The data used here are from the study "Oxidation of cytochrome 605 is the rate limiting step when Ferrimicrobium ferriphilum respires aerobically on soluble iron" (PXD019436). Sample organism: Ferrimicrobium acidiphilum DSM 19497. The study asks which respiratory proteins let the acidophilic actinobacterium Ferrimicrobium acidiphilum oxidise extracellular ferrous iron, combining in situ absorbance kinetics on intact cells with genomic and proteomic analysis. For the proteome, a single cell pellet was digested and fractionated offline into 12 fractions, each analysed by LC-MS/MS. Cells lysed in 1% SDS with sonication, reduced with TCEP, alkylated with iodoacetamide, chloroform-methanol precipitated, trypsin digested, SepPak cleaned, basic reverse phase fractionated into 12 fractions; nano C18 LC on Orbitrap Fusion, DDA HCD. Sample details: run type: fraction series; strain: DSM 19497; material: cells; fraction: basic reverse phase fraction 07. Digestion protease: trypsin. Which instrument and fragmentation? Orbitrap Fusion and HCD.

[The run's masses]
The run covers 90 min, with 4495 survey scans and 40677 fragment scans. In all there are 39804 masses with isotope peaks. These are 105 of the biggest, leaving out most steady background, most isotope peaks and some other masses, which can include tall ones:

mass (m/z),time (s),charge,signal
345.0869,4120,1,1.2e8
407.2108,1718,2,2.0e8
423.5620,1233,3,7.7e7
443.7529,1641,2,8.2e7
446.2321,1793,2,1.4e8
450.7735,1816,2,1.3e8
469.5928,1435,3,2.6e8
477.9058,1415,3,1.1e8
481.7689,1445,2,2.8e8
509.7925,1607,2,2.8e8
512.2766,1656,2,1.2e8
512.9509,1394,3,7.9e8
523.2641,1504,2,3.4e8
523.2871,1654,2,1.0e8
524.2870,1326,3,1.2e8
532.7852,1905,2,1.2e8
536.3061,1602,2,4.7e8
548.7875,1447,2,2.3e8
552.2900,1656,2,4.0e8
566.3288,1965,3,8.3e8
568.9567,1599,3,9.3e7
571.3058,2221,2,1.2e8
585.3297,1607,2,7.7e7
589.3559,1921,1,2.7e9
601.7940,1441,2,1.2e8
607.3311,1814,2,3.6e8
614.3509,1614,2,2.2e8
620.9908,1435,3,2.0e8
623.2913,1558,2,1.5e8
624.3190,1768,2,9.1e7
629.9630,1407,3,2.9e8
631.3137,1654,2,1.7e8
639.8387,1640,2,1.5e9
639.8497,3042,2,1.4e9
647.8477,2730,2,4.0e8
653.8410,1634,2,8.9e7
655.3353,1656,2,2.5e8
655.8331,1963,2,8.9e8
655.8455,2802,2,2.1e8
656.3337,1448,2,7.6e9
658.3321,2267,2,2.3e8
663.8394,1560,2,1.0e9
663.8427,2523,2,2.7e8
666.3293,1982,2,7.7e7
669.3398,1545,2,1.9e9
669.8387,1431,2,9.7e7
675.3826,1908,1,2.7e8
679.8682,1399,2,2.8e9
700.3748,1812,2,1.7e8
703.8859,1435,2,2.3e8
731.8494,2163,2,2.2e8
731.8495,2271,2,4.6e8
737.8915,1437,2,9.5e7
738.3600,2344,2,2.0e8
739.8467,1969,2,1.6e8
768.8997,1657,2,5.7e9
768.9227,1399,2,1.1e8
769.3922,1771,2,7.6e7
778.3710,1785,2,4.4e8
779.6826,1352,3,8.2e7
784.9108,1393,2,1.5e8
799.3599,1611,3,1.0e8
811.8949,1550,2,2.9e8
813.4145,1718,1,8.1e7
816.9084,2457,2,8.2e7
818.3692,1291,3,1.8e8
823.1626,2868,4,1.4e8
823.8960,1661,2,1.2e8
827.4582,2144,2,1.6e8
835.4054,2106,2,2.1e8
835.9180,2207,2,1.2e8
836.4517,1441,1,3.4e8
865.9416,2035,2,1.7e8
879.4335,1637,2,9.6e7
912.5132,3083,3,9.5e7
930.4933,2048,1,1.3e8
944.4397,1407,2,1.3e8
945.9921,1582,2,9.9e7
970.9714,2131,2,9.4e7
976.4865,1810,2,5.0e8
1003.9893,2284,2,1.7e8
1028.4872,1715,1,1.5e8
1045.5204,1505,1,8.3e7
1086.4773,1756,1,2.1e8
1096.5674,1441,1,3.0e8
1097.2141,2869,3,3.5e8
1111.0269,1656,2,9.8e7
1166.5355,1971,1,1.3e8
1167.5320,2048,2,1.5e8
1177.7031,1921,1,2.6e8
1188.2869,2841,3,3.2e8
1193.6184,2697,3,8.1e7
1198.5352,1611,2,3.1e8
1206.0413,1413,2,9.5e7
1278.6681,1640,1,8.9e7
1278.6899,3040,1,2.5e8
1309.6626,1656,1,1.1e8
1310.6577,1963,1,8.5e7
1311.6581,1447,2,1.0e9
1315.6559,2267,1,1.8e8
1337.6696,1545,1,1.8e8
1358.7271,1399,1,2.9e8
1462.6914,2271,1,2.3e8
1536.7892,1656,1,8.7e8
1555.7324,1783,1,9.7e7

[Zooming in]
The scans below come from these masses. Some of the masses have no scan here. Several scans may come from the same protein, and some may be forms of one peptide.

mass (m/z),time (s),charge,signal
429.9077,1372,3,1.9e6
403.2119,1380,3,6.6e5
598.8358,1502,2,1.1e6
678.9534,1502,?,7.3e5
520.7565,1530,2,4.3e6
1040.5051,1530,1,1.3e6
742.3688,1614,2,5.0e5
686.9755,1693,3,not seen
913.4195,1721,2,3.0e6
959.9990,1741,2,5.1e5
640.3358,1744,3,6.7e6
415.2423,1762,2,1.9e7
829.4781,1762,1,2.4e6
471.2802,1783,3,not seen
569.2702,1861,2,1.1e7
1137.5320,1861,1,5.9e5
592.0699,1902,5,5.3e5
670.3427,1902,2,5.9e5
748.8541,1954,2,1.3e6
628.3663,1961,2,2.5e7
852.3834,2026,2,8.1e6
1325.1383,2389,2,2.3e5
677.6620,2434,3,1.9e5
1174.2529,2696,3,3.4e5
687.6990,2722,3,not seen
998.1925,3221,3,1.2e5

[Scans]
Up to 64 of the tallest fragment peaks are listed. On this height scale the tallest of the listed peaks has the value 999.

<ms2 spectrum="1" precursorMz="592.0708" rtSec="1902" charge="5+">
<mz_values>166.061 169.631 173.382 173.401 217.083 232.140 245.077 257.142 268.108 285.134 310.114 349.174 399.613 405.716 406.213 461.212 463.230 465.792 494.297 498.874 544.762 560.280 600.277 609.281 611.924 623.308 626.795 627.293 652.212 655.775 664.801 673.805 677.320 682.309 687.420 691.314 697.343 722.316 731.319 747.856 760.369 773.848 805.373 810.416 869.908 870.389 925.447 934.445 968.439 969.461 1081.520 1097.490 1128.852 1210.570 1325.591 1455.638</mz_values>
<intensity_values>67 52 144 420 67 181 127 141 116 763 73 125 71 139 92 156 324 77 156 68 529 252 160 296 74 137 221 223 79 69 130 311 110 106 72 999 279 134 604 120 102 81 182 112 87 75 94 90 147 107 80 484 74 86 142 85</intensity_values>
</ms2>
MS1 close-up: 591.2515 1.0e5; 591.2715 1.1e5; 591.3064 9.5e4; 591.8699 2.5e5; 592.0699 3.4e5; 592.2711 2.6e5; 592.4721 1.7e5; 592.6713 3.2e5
Top hit: FHPVSFHSPTDELDEEYDIHVNN(+0.98)GR as its M+1 isotope, probability 60%; else another sequence or form, probability 40%
Protein: Putative formate dehydrogenase (FEAC_13830, A0A0D8FUU6), if the peptide is right
Peak labels: TD internal at 217.083, y2 at 232.140, DE internal at 245.077, a2 at 257.142, b2 at 285.134, y6^2+ at 349.174, y7^2+ at 405.716, y4 at 461.212, y8^2+ at 463.230, y9^2+ at 544.762, y5 at 560.280, y10-18^2+ at 600.277, y10^2+ at 609.281, b11^2+ at 626.795, b11^2+ iso1 at 627.293, y11-18^2+ at 664.801, y11^2+ at 673.805, b12-18^2+ at 682.309, b12^2+ at 691.314, y6 at 697.343, y12-18^2+ at 722.316, y12^2+ at 731.319, b13^2+ at 747.856, b14^2+ at 805.373, y7 at 810.416, b22^3+ at 870.389, y8 at 925.447

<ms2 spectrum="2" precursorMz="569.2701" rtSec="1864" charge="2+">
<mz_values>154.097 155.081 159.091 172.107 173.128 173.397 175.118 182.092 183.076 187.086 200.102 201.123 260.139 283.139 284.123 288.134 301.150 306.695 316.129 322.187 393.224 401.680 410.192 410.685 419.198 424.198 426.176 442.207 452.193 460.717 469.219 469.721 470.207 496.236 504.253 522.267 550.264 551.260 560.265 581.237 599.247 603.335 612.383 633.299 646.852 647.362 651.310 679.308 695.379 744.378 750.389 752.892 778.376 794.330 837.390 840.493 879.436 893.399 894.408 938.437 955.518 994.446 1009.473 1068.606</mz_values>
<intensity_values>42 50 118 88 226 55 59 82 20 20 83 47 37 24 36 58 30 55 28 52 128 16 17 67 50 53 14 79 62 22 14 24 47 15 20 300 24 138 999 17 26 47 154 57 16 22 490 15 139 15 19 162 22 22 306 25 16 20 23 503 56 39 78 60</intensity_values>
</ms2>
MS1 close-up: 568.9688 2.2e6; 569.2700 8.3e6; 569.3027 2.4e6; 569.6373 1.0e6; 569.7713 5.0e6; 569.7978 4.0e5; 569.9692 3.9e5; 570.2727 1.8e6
Top hit: QATWEEAFR, probability 99%
Protein: Putative formate dehydrogenase (FEAC_13830, A0A0D8FUU6)
Peak labels: immonium W at 159.091, a2 at 172.107, y1 at 175.118, b2-18 at 182.092, b2-17 at 183.076, b2 at 200.102, TW-28 internal at 260.139, b3-18 at 283.139, b3-17 at 284.123, TW internal at 288.134, b3 at 301.150, WE internal at 316.129, y2 at 322.187, y3 at 393.224, y6-18^2+ at 410.192, y6-17^2+ at 410.685, y6^2+ at 419.198, y7-18^2+ at 460.717, b4-18 at 469.219, y7^2+ at 469.721, b4-17 at 470.207, y8-18^2+ at 496.236, y4-18 at 504.253, y4 at 522.267, parent-18^2+ at 560.265, b5-17 at 599.247, y5-18 at 633.299, y5 at 651.310, y6 at 837.390, y7 at 938.437, y8 at 1009.473
Probably mixed in: TVDPSHLDEVPQIVR (3+, m/z 568.97): b2 at 201.123, y5 at 612.383, y7 at 840.493, y8 at 955.518, b9 at 994.446, y9 at 1068.606

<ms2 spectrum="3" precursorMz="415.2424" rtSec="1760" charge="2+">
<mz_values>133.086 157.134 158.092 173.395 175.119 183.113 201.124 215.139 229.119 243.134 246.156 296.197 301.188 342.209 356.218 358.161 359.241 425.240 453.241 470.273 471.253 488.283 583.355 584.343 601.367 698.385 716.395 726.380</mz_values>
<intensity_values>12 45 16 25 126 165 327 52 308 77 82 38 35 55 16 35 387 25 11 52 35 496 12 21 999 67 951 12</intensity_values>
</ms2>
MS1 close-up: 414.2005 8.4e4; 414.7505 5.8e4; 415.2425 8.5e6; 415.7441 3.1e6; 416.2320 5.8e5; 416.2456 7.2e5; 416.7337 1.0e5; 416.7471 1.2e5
Top hit: LDLELAR, probability 99%
Protein: Aspartokinase (ask, A0A0D8FUD5)
Peak labels: y1-17 at 158.092, y1 at 175.119, a2 at 201.124, LE-28 internal at 215.139, b2 at 229.119, LE internal at 243.134, y2 at 246.156, y5^2+ at 301.188, LEL internal at 356.218, DLE internal at 358.161, y3 at 359.241, y4-18 at 470.273, y4 at 488.283, y5-18 at 583.355, y5-17 at 584.343, y5 at 601.367, y6-18 at 698.385, y6 at 716.395

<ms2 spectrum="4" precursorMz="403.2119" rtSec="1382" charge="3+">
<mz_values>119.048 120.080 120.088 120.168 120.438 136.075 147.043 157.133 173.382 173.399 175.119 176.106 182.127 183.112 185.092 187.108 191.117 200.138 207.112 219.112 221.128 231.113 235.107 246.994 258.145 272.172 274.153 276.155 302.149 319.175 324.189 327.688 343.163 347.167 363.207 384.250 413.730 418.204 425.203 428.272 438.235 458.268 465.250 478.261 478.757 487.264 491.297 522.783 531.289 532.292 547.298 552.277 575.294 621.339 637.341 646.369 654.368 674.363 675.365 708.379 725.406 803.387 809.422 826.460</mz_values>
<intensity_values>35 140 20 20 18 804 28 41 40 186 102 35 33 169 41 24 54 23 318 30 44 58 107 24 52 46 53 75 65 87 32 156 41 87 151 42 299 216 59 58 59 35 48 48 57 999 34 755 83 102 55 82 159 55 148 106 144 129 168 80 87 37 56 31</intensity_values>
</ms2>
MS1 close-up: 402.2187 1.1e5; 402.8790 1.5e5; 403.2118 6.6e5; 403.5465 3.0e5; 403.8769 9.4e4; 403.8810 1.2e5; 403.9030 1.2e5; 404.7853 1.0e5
Top hit: YAFTAPERPR, probability 99%
Protein: Tyrosine-protein phosphatase (iphP3, A0A0D8FRM9)
Peak labels: immonium F at 120.080, immonium Y at 136.075, y1 at 175.119, AF-28 internal at 191.117, a2 at 207.112, AF internal at 219.112, b2 at 235.107, y2 at 272.172, y7^3+ at 276.155, y5-17^2+ at 319.175, y5^2+ at 327.688, y6^2+ at 363.207, y7^2+ at 413.730, y3 at 428.272, y8-18^2+ at 478.261, y8^2+ at 487.264, y9^2+ at 522.783, y5-17 at 637.341, y5 at 654.368, y6-17 at 708.379, y6 at 725.406, y7-17 at 809.422, y7 at 826.460

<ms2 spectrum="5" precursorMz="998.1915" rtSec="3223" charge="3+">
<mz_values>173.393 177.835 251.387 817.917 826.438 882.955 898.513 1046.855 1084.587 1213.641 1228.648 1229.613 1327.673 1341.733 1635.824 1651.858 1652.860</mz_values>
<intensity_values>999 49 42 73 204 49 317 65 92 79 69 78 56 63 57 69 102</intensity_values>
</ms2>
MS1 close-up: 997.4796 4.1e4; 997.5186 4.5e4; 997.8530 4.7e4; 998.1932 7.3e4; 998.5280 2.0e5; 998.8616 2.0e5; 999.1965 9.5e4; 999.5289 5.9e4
Top hit: AWFDPLNTVALIPNLNQ(+0.98)WPTNQLAVR, probability 55%; else AWFDPLNTVALIPNLN(+0.98)QWPTNQLAVR, probability 5%; else another sequence or form, probability 40%
Protein: Nickel-binding periplasmic protein (nikA, A0A0D8FT76), if the peptide is right
Peak labels (best match): y14-17^2+ at 817.917, y14^2+ at 826.438, y8 at 898.513, y9 at 1084.587, y10 at 1213.641, b11 at 1228.648, y11 at 1327.673, b12 at 1341.733, y14 at 1651.858, y14 iso1 at 1652.860

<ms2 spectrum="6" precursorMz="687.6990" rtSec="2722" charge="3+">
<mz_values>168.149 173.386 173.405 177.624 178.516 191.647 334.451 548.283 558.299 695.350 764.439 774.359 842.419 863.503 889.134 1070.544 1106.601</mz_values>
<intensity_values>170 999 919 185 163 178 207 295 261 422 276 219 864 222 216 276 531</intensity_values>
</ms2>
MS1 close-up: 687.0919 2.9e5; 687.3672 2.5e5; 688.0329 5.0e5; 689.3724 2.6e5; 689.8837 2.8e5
Top hit: KLEFFVVQDIFFSNTAR, probability 90%
Protein: Putative formate dehydrogenase (FEAC_13830, A0A0D8FUU6)
Peak labels: y5 at 548.283, y6 at 695.350, b6 at 764.439, y7 at 842.419, b7 at 863.503, y9 at 1070.544, b9 at 1106.601

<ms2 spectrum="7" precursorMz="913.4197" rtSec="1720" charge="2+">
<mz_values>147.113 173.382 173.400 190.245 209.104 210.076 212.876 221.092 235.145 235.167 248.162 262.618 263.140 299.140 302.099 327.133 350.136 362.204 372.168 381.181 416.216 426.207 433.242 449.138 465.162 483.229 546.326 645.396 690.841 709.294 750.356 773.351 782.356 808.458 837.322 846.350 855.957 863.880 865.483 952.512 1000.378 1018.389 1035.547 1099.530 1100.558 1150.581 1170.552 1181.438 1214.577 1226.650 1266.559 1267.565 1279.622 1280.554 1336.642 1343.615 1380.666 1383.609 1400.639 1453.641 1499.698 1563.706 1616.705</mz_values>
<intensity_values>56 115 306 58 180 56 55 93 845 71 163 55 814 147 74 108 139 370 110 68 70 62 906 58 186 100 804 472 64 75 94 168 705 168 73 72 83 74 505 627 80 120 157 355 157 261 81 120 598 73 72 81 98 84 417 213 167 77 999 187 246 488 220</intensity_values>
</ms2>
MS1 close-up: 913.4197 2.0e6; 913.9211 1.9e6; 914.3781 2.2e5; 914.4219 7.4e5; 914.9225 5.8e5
Top hit: VYYGEDM(+15.99)SGYVIANTK, probability 99%
Protein: Uncharacterized protein (FEAC_18960, A0A0D8FVY4)
Peak labels: y1 at 147.113, YG internal at 221.092, a2 at 235.145, y2 at 248.162, b2 at 263.140, YY-28 internal at 299.140, GED internal at 302.099, YY internal at 327.133, YGE internal at 350.136, y3 at 362.204, y4-17 at 416.216, b3 at 426.207, y4 at 433.242, GEDM(+15.99) internal at 449.138, YGED internal at 465.162, b4 at 483.229, y5 at 546.326, y6 at 645.396, y14-64^2+ at 750.356, y14-18^2+ at 773.351, y14^2+ at 782.356, y7 at 808.458, y15^2+ at 863.880, y8 at 865.483, y9 at 952.512, b9-18 at 1000.378, b9 at 1018.389, y10-64 at 1035.547, y11-64 at 1150.581, b10 at 1181.438, y11 at 1214.577, y12-64 at 1279.622, y13-64 at 1336.642, y12 at 1343.615, y13-17 at 1383.609, y13 at 1400.639, y14-64 at 1499.698, y14 at 1563.706

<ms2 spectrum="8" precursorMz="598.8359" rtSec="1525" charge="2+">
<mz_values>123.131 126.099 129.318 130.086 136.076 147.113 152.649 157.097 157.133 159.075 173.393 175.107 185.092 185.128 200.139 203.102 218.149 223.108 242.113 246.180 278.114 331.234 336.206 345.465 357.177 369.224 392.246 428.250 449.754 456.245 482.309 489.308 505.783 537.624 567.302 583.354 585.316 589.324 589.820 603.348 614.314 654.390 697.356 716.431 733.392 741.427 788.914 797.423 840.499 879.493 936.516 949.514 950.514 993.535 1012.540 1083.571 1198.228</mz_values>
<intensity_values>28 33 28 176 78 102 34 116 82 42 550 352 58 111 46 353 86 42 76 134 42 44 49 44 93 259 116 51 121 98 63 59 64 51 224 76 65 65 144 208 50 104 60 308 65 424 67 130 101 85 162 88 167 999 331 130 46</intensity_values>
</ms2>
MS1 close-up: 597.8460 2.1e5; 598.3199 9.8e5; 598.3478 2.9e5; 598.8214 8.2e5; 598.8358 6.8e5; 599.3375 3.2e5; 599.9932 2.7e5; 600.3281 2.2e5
Top hit: LAGDVSATIPPR, probability 99%
Protein: Aspartokinase (ask, A0A0D8FUD5)
Peak labels: a2 at 157.133, b2 at 185.128, b4 at 357.177, y3 at 369.224, a5 at 428.250, b5 at 456.245, y4 at 482.309, y5 at 583.354, parent-18^2+ at 589.820, b7 at 614.314, y6 at 654.390, b8-18 at 697.356, y7 at 741.427, y8 at 840.499, y10 at 1012.540, y11 at 1083.571
Probably mixed in: TTGGYINSALAK (2+, m/z 598.32): y1 at 147.113, b2 at 203.102, y2 at 218.149, y3 at 331.234, y6 at 603.348, y7 at 716.431, y8 at 879.493, y9 at 936.516, y10 at 993.535

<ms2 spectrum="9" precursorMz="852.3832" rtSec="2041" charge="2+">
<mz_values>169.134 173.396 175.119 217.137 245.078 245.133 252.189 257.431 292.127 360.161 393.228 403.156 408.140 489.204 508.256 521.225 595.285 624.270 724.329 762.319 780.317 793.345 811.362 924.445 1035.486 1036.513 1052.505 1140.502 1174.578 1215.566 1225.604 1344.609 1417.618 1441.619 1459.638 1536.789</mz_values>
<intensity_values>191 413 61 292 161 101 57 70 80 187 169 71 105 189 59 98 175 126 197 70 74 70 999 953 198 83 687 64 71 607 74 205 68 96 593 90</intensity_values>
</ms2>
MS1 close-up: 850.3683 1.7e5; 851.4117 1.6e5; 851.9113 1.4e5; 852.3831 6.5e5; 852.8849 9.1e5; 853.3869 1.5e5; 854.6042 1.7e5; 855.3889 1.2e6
Top hit: LMDEYQLSESDAFR, probability 99%
Protein: Putative transcriptional regulatory protein pdtaR (pdtaR, A0A0D8FS13)
Peak labels: y1 at 175.119, a2 at 217.137, DE internal at 245.078, b2 at 245.133, b3 at 360.161, y3 at 393.228, DEY internal at 408.140, b4 at 489.204, y4 at 508.256, y5 at 595.285, y6 at 724.329, b6-18 at 762.319, y7-18 at 793.345, y7 at 811.362, y8 at 924.445, y9-17 at 1035.486, y9 at 1052.505, y10 at 1215.566, y11 at 1344.609, y12-18 at 1441.619, y12 at 1459.638

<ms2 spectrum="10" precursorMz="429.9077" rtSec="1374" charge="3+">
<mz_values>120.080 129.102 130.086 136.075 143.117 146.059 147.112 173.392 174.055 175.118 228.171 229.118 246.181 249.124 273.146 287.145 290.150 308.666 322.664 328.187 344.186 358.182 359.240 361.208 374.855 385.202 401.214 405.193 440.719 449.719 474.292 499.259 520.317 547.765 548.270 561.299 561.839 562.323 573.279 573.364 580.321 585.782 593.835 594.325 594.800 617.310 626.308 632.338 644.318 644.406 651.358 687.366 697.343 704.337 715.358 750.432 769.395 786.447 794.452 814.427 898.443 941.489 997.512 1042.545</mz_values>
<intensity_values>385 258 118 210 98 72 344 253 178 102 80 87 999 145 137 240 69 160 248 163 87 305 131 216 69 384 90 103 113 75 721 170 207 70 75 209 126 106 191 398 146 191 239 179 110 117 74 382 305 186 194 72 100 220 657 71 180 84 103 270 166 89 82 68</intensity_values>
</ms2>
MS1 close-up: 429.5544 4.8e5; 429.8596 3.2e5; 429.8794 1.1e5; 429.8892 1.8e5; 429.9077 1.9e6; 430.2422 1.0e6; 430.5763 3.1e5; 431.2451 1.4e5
Top hit: TM(+15.99)RPAAAVLDVK, probability 99%
Protein: Putative transcriptional regulatory protein pdtaR (pdtaR, A0A0D8FS13)
Peak labels: y1-18 at 129.102, y1-17 at 130.086, y1 at 147.112, y2-18 at 228.171, LD internal at 229.118, y2 at 246.181, b5^2+ at 287.145, b6^2+ at 322.664, VLD internal at 328.187, y3-17 at 344.186, b7^2+ at 358.182, y3 at 361.208, b3 at 405.193, y4 at 474.292, y10^2+ at 520.317, y11-64^2+ at 561.839, b5 at 573.279, y5 at 573.364, b6-64 at 580.321, y11^2+ at 593.835, b6-18 at 626.308, b6 at 644.318, y6 at 644.406, b7-64 at 651.358, a7 at 687.366, b7-18 at 697.343, b7 at 715.358, b8 at 814.427, b10 at 1042.545

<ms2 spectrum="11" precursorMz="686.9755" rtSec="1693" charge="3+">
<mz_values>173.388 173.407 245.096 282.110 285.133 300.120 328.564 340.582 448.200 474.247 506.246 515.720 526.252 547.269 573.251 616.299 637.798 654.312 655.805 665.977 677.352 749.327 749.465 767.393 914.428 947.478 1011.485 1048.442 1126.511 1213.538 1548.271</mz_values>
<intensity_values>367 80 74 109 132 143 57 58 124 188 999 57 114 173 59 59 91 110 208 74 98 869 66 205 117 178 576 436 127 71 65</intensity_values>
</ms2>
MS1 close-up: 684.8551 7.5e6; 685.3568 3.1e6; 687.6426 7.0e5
Top hit: HFYVSDPSDPM(+15.99)IQSYEK, probability 98%
Protein: Uncharacterized protein (FEAC_18960, A0A0D8FVY4)
Peak labels: PM(+15.99) internal at 245.096, SDP-18 internal at 282.110, b2 at 285.133, SDP internal at 300.120, b3 at 448.200, y8-64^2+ at 474.247, y8^2+ at 506.246, b9-18^2+ at 515.720, y4 at 526.252, b4 at 547.269, b10^2+ at 573.251, y5 at 654.312, y11^2+ at 655.805, b6 at 749.327, y6 at 767.393, y7 at 914.428, y8 at 1011.485, b9 at 1048.442, y9 at 1126.511, y10 at 1213.538

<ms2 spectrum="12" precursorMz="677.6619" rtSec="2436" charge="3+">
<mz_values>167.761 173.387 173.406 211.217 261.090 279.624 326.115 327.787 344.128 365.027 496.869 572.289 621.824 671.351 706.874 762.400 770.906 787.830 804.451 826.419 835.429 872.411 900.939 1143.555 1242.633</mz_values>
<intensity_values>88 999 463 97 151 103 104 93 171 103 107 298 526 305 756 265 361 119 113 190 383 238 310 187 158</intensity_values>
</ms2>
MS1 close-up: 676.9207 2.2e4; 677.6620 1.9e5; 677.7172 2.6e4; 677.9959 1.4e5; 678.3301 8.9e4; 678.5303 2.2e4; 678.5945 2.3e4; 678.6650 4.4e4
Top hit: ETMEQAVVSAISHDASEVK, probability 90%
Protein: Aspartokinase (ask, A0A0D8FUD5)
Peak labels: ME internal at 261.090, b3-18 at 344.128, y11^2+ at 572.289, y12^2+ at 621.824, y13^2+ at 671.351, y14^2+ at 706.874, y15-17^2+ at 762.400, y15^2+ at 770.906, y16-18^2+ at 826.419, y16^2+ at 835.429, y8 at 872.411, y17^2+ at 900.939, y11 at 1143.555, y12 at 1242.633

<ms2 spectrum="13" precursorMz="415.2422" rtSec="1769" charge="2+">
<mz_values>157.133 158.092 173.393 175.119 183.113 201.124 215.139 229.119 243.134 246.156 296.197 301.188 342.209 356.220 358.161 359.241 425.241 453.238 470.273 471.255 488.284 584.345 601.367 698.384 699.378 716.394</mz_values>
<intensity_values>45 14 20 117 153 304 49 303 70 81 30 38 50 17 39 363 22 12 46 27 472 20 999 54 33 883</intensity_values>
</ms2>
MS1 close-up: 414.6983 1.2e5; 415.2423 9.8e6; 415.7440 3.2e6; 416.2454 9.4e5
Same precursor as scan 3 and at about the same time. Recurring here: scan 3's b2, y1, y2, y3, y4, y5, y5^2+ and y6.
Top hit: LDLELAR, probability 99%
Protein: Aspartokinase (ask, A0A0D8FUD5)
Peak labels: y1-17 at 158.092, y1 at 175.119, a2 at 201.124, LE-28 internal at 215.139, b2 at 229.119, LE internal at 243.134, y2 at 246.156, y5^2+ at 301.188, LEL internal at 356.220, DLE internal at 358.161, y3 at 359.241, b4-18 at 453.238, y4-18 at 470.273, y4-17 at 471.255, y4 at 488.284, y5-17 at 584.345, y5 at 601.367, y6-18 at 698.384, y6 at 716.394

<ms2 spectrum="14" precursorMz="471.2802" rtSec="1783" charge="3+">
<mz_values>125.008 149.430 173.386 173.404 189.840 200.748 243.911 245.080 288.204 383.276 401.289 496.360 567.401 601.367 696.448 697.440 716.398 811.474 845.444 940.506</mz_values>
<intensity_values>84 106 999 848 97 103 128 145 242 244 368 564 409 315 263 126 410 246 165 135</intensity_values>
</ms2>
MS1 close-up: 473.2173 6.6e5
Top hit: RIIIAEDEAIIR, probability 99%
Protein: Putative transcriptional regulatory protein pdtaR (pdtaR, A0A0D8FS13)
Peak labels: ED internal at 245.080, y2 at 288.204, b3 at 383.276, y3 at 401.289, b4 at 496.360, b5 at 567.401, y5 at 601.367, b6 at 696.448, y6 at 716.398, b7 at 811.474, y7 at 845.444, b8 at 940.506

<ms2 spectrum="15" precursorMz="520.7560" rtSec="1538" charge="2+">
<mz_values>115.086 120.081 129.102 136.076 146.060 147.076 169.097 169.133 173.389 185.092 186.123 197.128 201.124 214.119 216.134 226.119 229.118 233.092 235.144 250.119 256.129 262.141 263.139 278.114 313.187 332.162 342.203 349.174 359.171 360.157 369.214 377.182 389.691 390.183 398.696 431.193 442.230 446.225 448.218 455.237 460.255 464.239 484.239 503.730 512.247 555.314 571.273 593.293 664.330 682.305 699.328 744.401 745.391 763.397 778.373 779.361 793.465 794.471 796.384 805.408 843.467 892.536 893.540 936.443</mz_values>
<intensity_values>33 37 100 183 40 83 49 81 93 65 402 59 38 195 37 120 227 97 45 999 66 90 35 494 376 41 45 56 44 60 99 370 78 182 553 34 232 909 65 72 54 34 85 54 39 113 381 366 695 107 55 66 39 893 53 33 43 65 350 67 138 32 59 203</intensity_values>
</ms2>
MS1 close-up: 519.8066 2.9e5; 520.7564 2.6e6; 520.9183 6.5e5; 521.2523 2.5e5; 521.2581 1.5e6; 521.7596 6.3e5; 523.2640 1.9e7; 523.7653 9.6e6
Top hit: NYVAFPSKD, probability 99%
Protein: Uncharacterized protein (FEAC_18960, A0A0D8FVY4)
Peak labels: immonium F at 120.081, immonium Y at 136.076, PS internal at 185.092, SK internal at 216.134, YV-28 internal at 235.144, a2 at 250.119, y2 at 262.141, YV internal at 263.139, b2 at 278.114, PSK internal at 313.187, FPS internal at 332.162, y3 at 349.174, b3-18 at 359.171, b3-17 at 360.157, b3 at 377.182, b4-17 at 431.193, y4 at 446.225, b4 at 448.218, FPSK internal at 460.255, parent-17^2+ at 512.247, y5 at 593.293, y6 at 664.330, y7-18 at 745.391, y7 at 763.397

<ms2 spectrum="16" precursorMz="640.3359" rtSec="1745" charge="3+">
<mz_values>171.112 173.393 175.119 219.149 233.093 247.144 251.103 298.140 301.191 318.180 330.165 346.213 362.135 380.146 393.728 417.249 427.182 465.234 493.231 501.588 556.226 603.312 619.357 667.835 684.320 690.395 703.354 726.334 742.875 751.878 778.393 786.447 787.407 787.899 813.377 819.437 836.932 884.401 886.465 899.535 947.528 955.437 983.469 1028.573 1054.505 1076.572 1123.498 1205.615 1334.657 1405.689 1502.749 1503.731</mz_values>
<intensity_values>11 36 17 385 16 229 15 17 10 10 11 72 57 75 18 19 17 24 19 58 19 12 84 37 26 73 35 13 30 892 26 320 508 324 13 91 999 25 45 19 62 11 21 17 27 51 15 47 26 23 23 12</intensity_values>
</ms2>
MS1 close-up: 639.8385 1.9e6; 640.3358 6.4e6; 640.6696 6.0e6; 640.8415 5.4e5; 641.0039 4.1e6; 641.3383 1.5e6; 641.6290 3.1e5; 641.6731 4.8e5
Top hit: FVVAPAQ(+0.98)EQ(+0.98)KEAPYIAR, probability 99%
Protein: Uncharacterized protein (FEAC_18960, A0A0D8FVY4)
Peak labels: VA internal at 171.112, y1 at 175.119, a2 at 219.149, b2 at 247.144, PAQ(+0.98) internal at 298.140, b3 at 346.213, b4 at 417.249, PAQ(+0.98)E internal at 427.182, PAQ(+0.98)EQ(+0.98) internal at 556.226, y10^2+ at 603.312, y5 at 619.357, y11^2+ at 667.835, PAQ(+0.98)EQ(+0.98)K internal at 684.320, y6 at 690.395, y12^2+ at 703.354, y13-18^2+ at 742.875, y13^2+ at 751.878, y14-18^2+ at 778.393, y7 at 819.437, y15^2+ at 836.932, y16^2+ at 886.465, y8 at 947.528, b9-17 at 955.437, y9 at 1076.572, y10 at 1205.615, y11 at 1334.657, y12 at 1405.689, y13 at 1502.749

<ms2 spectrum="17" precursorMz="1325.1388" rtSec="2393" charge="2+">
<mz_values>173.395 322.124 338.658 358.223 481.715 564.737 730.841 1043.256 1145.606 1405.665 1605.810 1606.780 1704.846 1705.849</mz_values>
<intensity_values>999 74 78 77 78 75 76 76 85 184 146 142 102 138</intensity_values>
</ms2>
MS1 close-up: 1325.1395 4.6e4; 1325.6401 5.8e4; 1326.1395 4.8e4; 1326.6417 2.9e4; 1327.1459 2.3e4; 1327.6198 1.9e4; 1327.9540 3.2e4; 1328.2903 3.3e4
Top hit: GATSGNTQEVVSIDVDC(+57.02)DADTLLLR, probability 60%; else another sequence or form, probability 40%
Protein: Phosphoribosyl-AMP cyclohydrolase (hisI, A0A0D8FRN6), if the peptide is right
Peak labels: y12 at 1405.665, y14 at 1605.810, y15 at 1704.846, y15 iso1 at 1705.849

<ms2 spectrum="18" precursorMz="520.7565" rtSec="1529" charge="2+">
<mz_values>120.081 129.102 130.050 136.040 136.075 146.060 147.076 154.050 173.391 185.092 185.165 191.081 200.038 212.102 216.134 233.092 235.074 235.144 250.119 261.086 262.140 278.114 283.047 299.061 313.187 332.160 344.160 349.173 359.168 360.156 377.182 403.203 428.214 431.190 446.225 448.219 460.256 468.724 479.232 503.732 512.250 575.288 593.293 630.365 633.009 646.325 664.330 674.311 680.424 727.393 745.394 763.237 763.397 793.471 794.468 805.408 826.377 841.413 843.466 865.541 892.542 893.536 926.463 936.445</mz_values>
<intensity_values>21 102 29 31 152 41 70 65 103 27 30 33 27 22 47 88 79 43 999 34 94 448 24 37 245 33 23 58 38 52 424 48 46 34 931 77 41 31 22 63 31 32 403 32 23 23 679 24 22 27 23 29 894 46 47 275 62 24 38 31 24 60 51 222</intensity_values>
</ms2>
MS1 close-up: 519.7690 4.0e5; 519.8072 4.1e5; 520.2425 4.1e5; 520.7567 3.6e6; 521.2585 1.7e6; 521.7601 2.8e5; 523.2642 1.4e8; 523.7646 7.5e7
The same precursor as scan 15 and at about the same time. Recurring here: scan 15's b3, b4, y2, y3, y4, y5, y6 and y7.
Top hit: NYVAFPSKD, probability 99%
Protein: Uncharacterized protein (FEAC_18960, A0A0D8FVY4)
Peak labels: immonium F at 120.081, immonium Y at 136.075, PS internal at 185.092, SK internal at 216.134, a2 at 250.119, b2-17 at 261.086, y2 at 262.140, b2 at 278.114, PSK internal at 313.187, FPS internal at 332.160, y3 at 349.173, b3-18 at 359.168, b3-17 at 360.156, b3 at 377.182, y4-18 at 428.214, b4-17 at 431.190, y4 at 446.225, b4 at 448.219, FPSK internal at 460.256, y5-18 at 575.288, y5 at 593.293, y6-18 at 646.325, y6 at 664.330, y7-18 at 745.394, y7 at 763.397, y8 at 926.463

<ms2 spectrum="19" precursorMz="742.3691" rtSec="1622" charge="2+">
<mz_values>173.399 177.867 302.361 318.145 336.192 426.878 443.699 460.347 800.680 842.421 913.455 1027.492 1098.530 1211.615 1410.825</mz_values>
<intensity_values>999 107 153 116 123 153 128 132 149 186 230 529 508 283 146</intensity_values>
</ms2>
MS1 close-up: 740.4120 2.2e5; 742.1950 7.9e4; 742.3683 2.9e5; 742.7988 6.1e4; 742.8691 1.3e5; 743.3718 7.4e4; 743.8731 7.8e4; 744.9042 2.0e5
Top hit: GSQLANANYNYIR, probability 90%
Protein: Uncharacterized protein (FEAC_18960, A0A0D8FVY4)
Peak labels: y6 at 842.421, y7 at 913.455, y8 at 1027.492, y9 at 1098.530, y10 at 1211.615

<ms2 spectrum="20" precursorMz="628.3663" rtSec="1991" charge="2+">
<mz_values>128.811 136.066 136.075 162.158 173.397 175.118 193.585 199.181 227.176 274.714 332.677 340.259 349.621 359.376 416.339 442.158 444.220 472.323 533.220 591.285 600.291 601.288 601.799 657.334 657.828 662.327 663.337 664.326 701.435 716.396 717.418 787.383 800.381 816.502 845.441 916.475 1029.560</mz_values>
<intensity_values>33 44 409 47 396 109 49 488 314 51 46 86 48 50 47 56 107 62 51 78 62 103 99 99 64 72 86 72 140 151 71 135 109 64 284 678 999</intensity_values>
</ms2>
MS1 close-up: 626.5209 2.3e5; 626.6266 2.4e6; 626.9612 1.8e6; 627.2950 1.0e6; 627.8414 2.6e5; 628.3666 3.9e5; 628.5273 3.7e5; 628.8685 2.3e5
Against scan 14, the neutral mass is about 156.10 Da lighter. Shared peaks include scan 14's y6 and y7. Shifted by that mass: scan 14's b3 to 227.176 (b2 here), b4 to 340.259 (b3 here).
Top hit: IIIAEDEAIIR, probability 99%
Protein: Putative transcriptional regulatory protein pdtaR (pdtaR, A0A0D8FS13)
Peak labels: y1 at 175.118, a2 at 199.181, b2 at 227.176, b3 at 340.259, y4 at 472.323, y6 at 716.396, y7 at 845.441, y8 at 916.475, y9 at 1029.560

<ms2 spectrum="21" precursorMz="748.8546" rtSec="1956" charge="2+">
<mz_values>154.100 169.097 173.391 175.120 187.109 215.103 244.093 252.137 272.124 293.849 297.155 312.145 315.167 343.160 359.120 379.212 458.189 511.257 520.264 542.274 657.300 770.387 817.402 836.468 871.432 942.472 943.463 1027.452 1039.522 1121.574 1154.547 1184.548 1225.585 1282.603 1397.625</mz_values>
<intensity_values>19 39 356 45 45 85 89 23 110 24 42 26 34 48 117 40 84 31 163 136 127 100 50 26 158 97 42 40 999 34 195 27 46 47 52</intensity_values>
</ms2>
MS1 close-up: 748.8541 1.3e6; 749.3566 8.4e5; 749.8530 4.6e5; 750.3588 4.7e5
Top hit: VDGADPATLDYGFR, probability 99%
Protein: Leucine--tRNA ligase (leuS, A0A0D8FV22)
Peak labels: PA internal at 169.097, y1 at 175.120, a2 at 187.109, b2 at 215.103, DGA internal at 244.093, b3 at 272.124, a4 at 315.167, b4 at 343.160, DGAD internal at 359.120, y3 at 379.212, b5 at 458.189, y9-18^2+ at 511.257, y9^2+ at 520.264, y4 at 542.274, y5 at 657.300, y6 at 770.387, y7 at 871.432, y8 at 942.472, y9 at 1039.522, y10 at 1154.547, y11 at 1225.585, y12 at 1282.603, y13 at 1397.625

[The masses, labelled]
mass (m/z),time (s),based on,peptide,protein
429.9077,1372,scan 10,TM(+15.99)RPAAAVLDVK,pdtaR
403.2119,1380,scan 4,YAFTAPERPR,iphP3
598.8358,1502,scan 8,LAGDVSATIPPR,ask
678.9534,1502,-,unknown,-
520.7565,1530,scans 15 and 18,NYVAFPSKD,Uncharacterized protein (A0A0D8FVY4)
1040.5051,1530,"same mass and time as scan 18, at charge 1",NYVAFPSKD,Uncharacterized protein (A0A0D8FVY4)
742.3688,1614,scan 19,GSQLANANYNYIR,Uncharacterized protein (A0A0D8FVY4)
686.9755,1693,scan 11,HFYVSDPSDPM(+15.99)IQSYEK,Uncharacterized protein (A0A0D8FVY4)
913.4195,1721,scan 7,VYYGEDM(+15.99)SGYVIANTK,Uncharacterized protein (A0A0D8FVY4)
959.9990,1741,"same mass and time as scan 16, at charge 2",FVVAPAQ(+0.98)EQ(+0.98)KEAPYIAR,Uncharacterized protein (A0A0D8FVY4)
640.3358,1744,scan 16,FVVAPAQ(+0.98)EQ(+0.98)KEAPYIAR,Uncharacterized protein (A0A0D8FVY4)
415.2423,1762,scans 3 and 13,LDLELAR,ask
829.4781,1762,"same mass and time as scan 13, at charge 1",LDLELAR,ask
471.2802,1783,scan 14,RIIIAEDEAIIR,pdtaR
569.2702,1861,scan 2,QATWEEAFR,Putative formate dehydrogenase (A0A0D8FUU6)
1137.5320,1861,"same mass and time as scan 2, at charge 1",QATWEEAFR,Putative formate dehydrogenase (A0A0D8FUU6)
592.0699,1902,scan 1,FHPVSFHSPTDELDEEYDIHVNN(+0.98)GR as its M+1 isotope (uncertain),"Putative formate dehydrogenase (A0A0D8FUU6), if the peptide is right"
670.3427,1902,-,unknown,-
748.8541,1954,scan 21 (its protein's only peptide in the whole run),VDGADPATLDYGFR,leuS (rests on one peptide)
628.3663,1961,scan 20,IIIAEDEAIIR,pdtaR
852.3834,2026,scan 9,LMDEYQLSESDAFR,pdtaR
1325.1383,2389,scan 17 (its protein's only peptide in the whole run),GATSGNTQEVVSIDVDC(+57.02)DADTLLLR (uncertain),"hisI, if the peptide is right (rests on one peptide)"
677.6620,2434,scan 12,ETMEQAVVSAISHDASEVK,ask
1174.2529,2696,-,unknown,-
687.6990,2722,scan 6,KLEFFVVQDIFFSNTAR,Putative formate dehydrogenase (A0A0D8FUU6)
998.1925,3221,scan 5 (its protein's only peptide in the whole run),AWFDPLNTVALIPNLNQ(+0.98)WPTNQLAVR (uncertain),"nikA, if the peptide is right (rests on one peptide)"

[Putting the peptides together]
- Scans 2 and 6: 2 peptides of Putative formate dehydrogenase (FEAC_13830, A0A0D8FUU6). These scans cover residues 328-336 and 671-687 of its 995 residues. Scan 1 may belong here too.
- Scans 3, 8, 12 and 13: 3 peptides of Aspartokinase (ask, A0A0D8FUD5). These scans cover residues 41-52, 233-251 and 300-306 of its 390 residues.
- Scans 7, 11, 15, 16, 18 and 19: 5 peptides of Uncharacterized protein (FEAC_18960, A0A0D8FVY4). These scans cover residues 143-151, 309-325, 473-488, 603-615 and 630-646 of its 954 residues.
- Scans 9, 10, 14 and 20: 4 peptides of Putative transcriptional regulatory protein pdtaR (pdtaR, A0A0D8FS13). These scans cover residues 4-15, 45-56 and 158-171 of its 201 residues.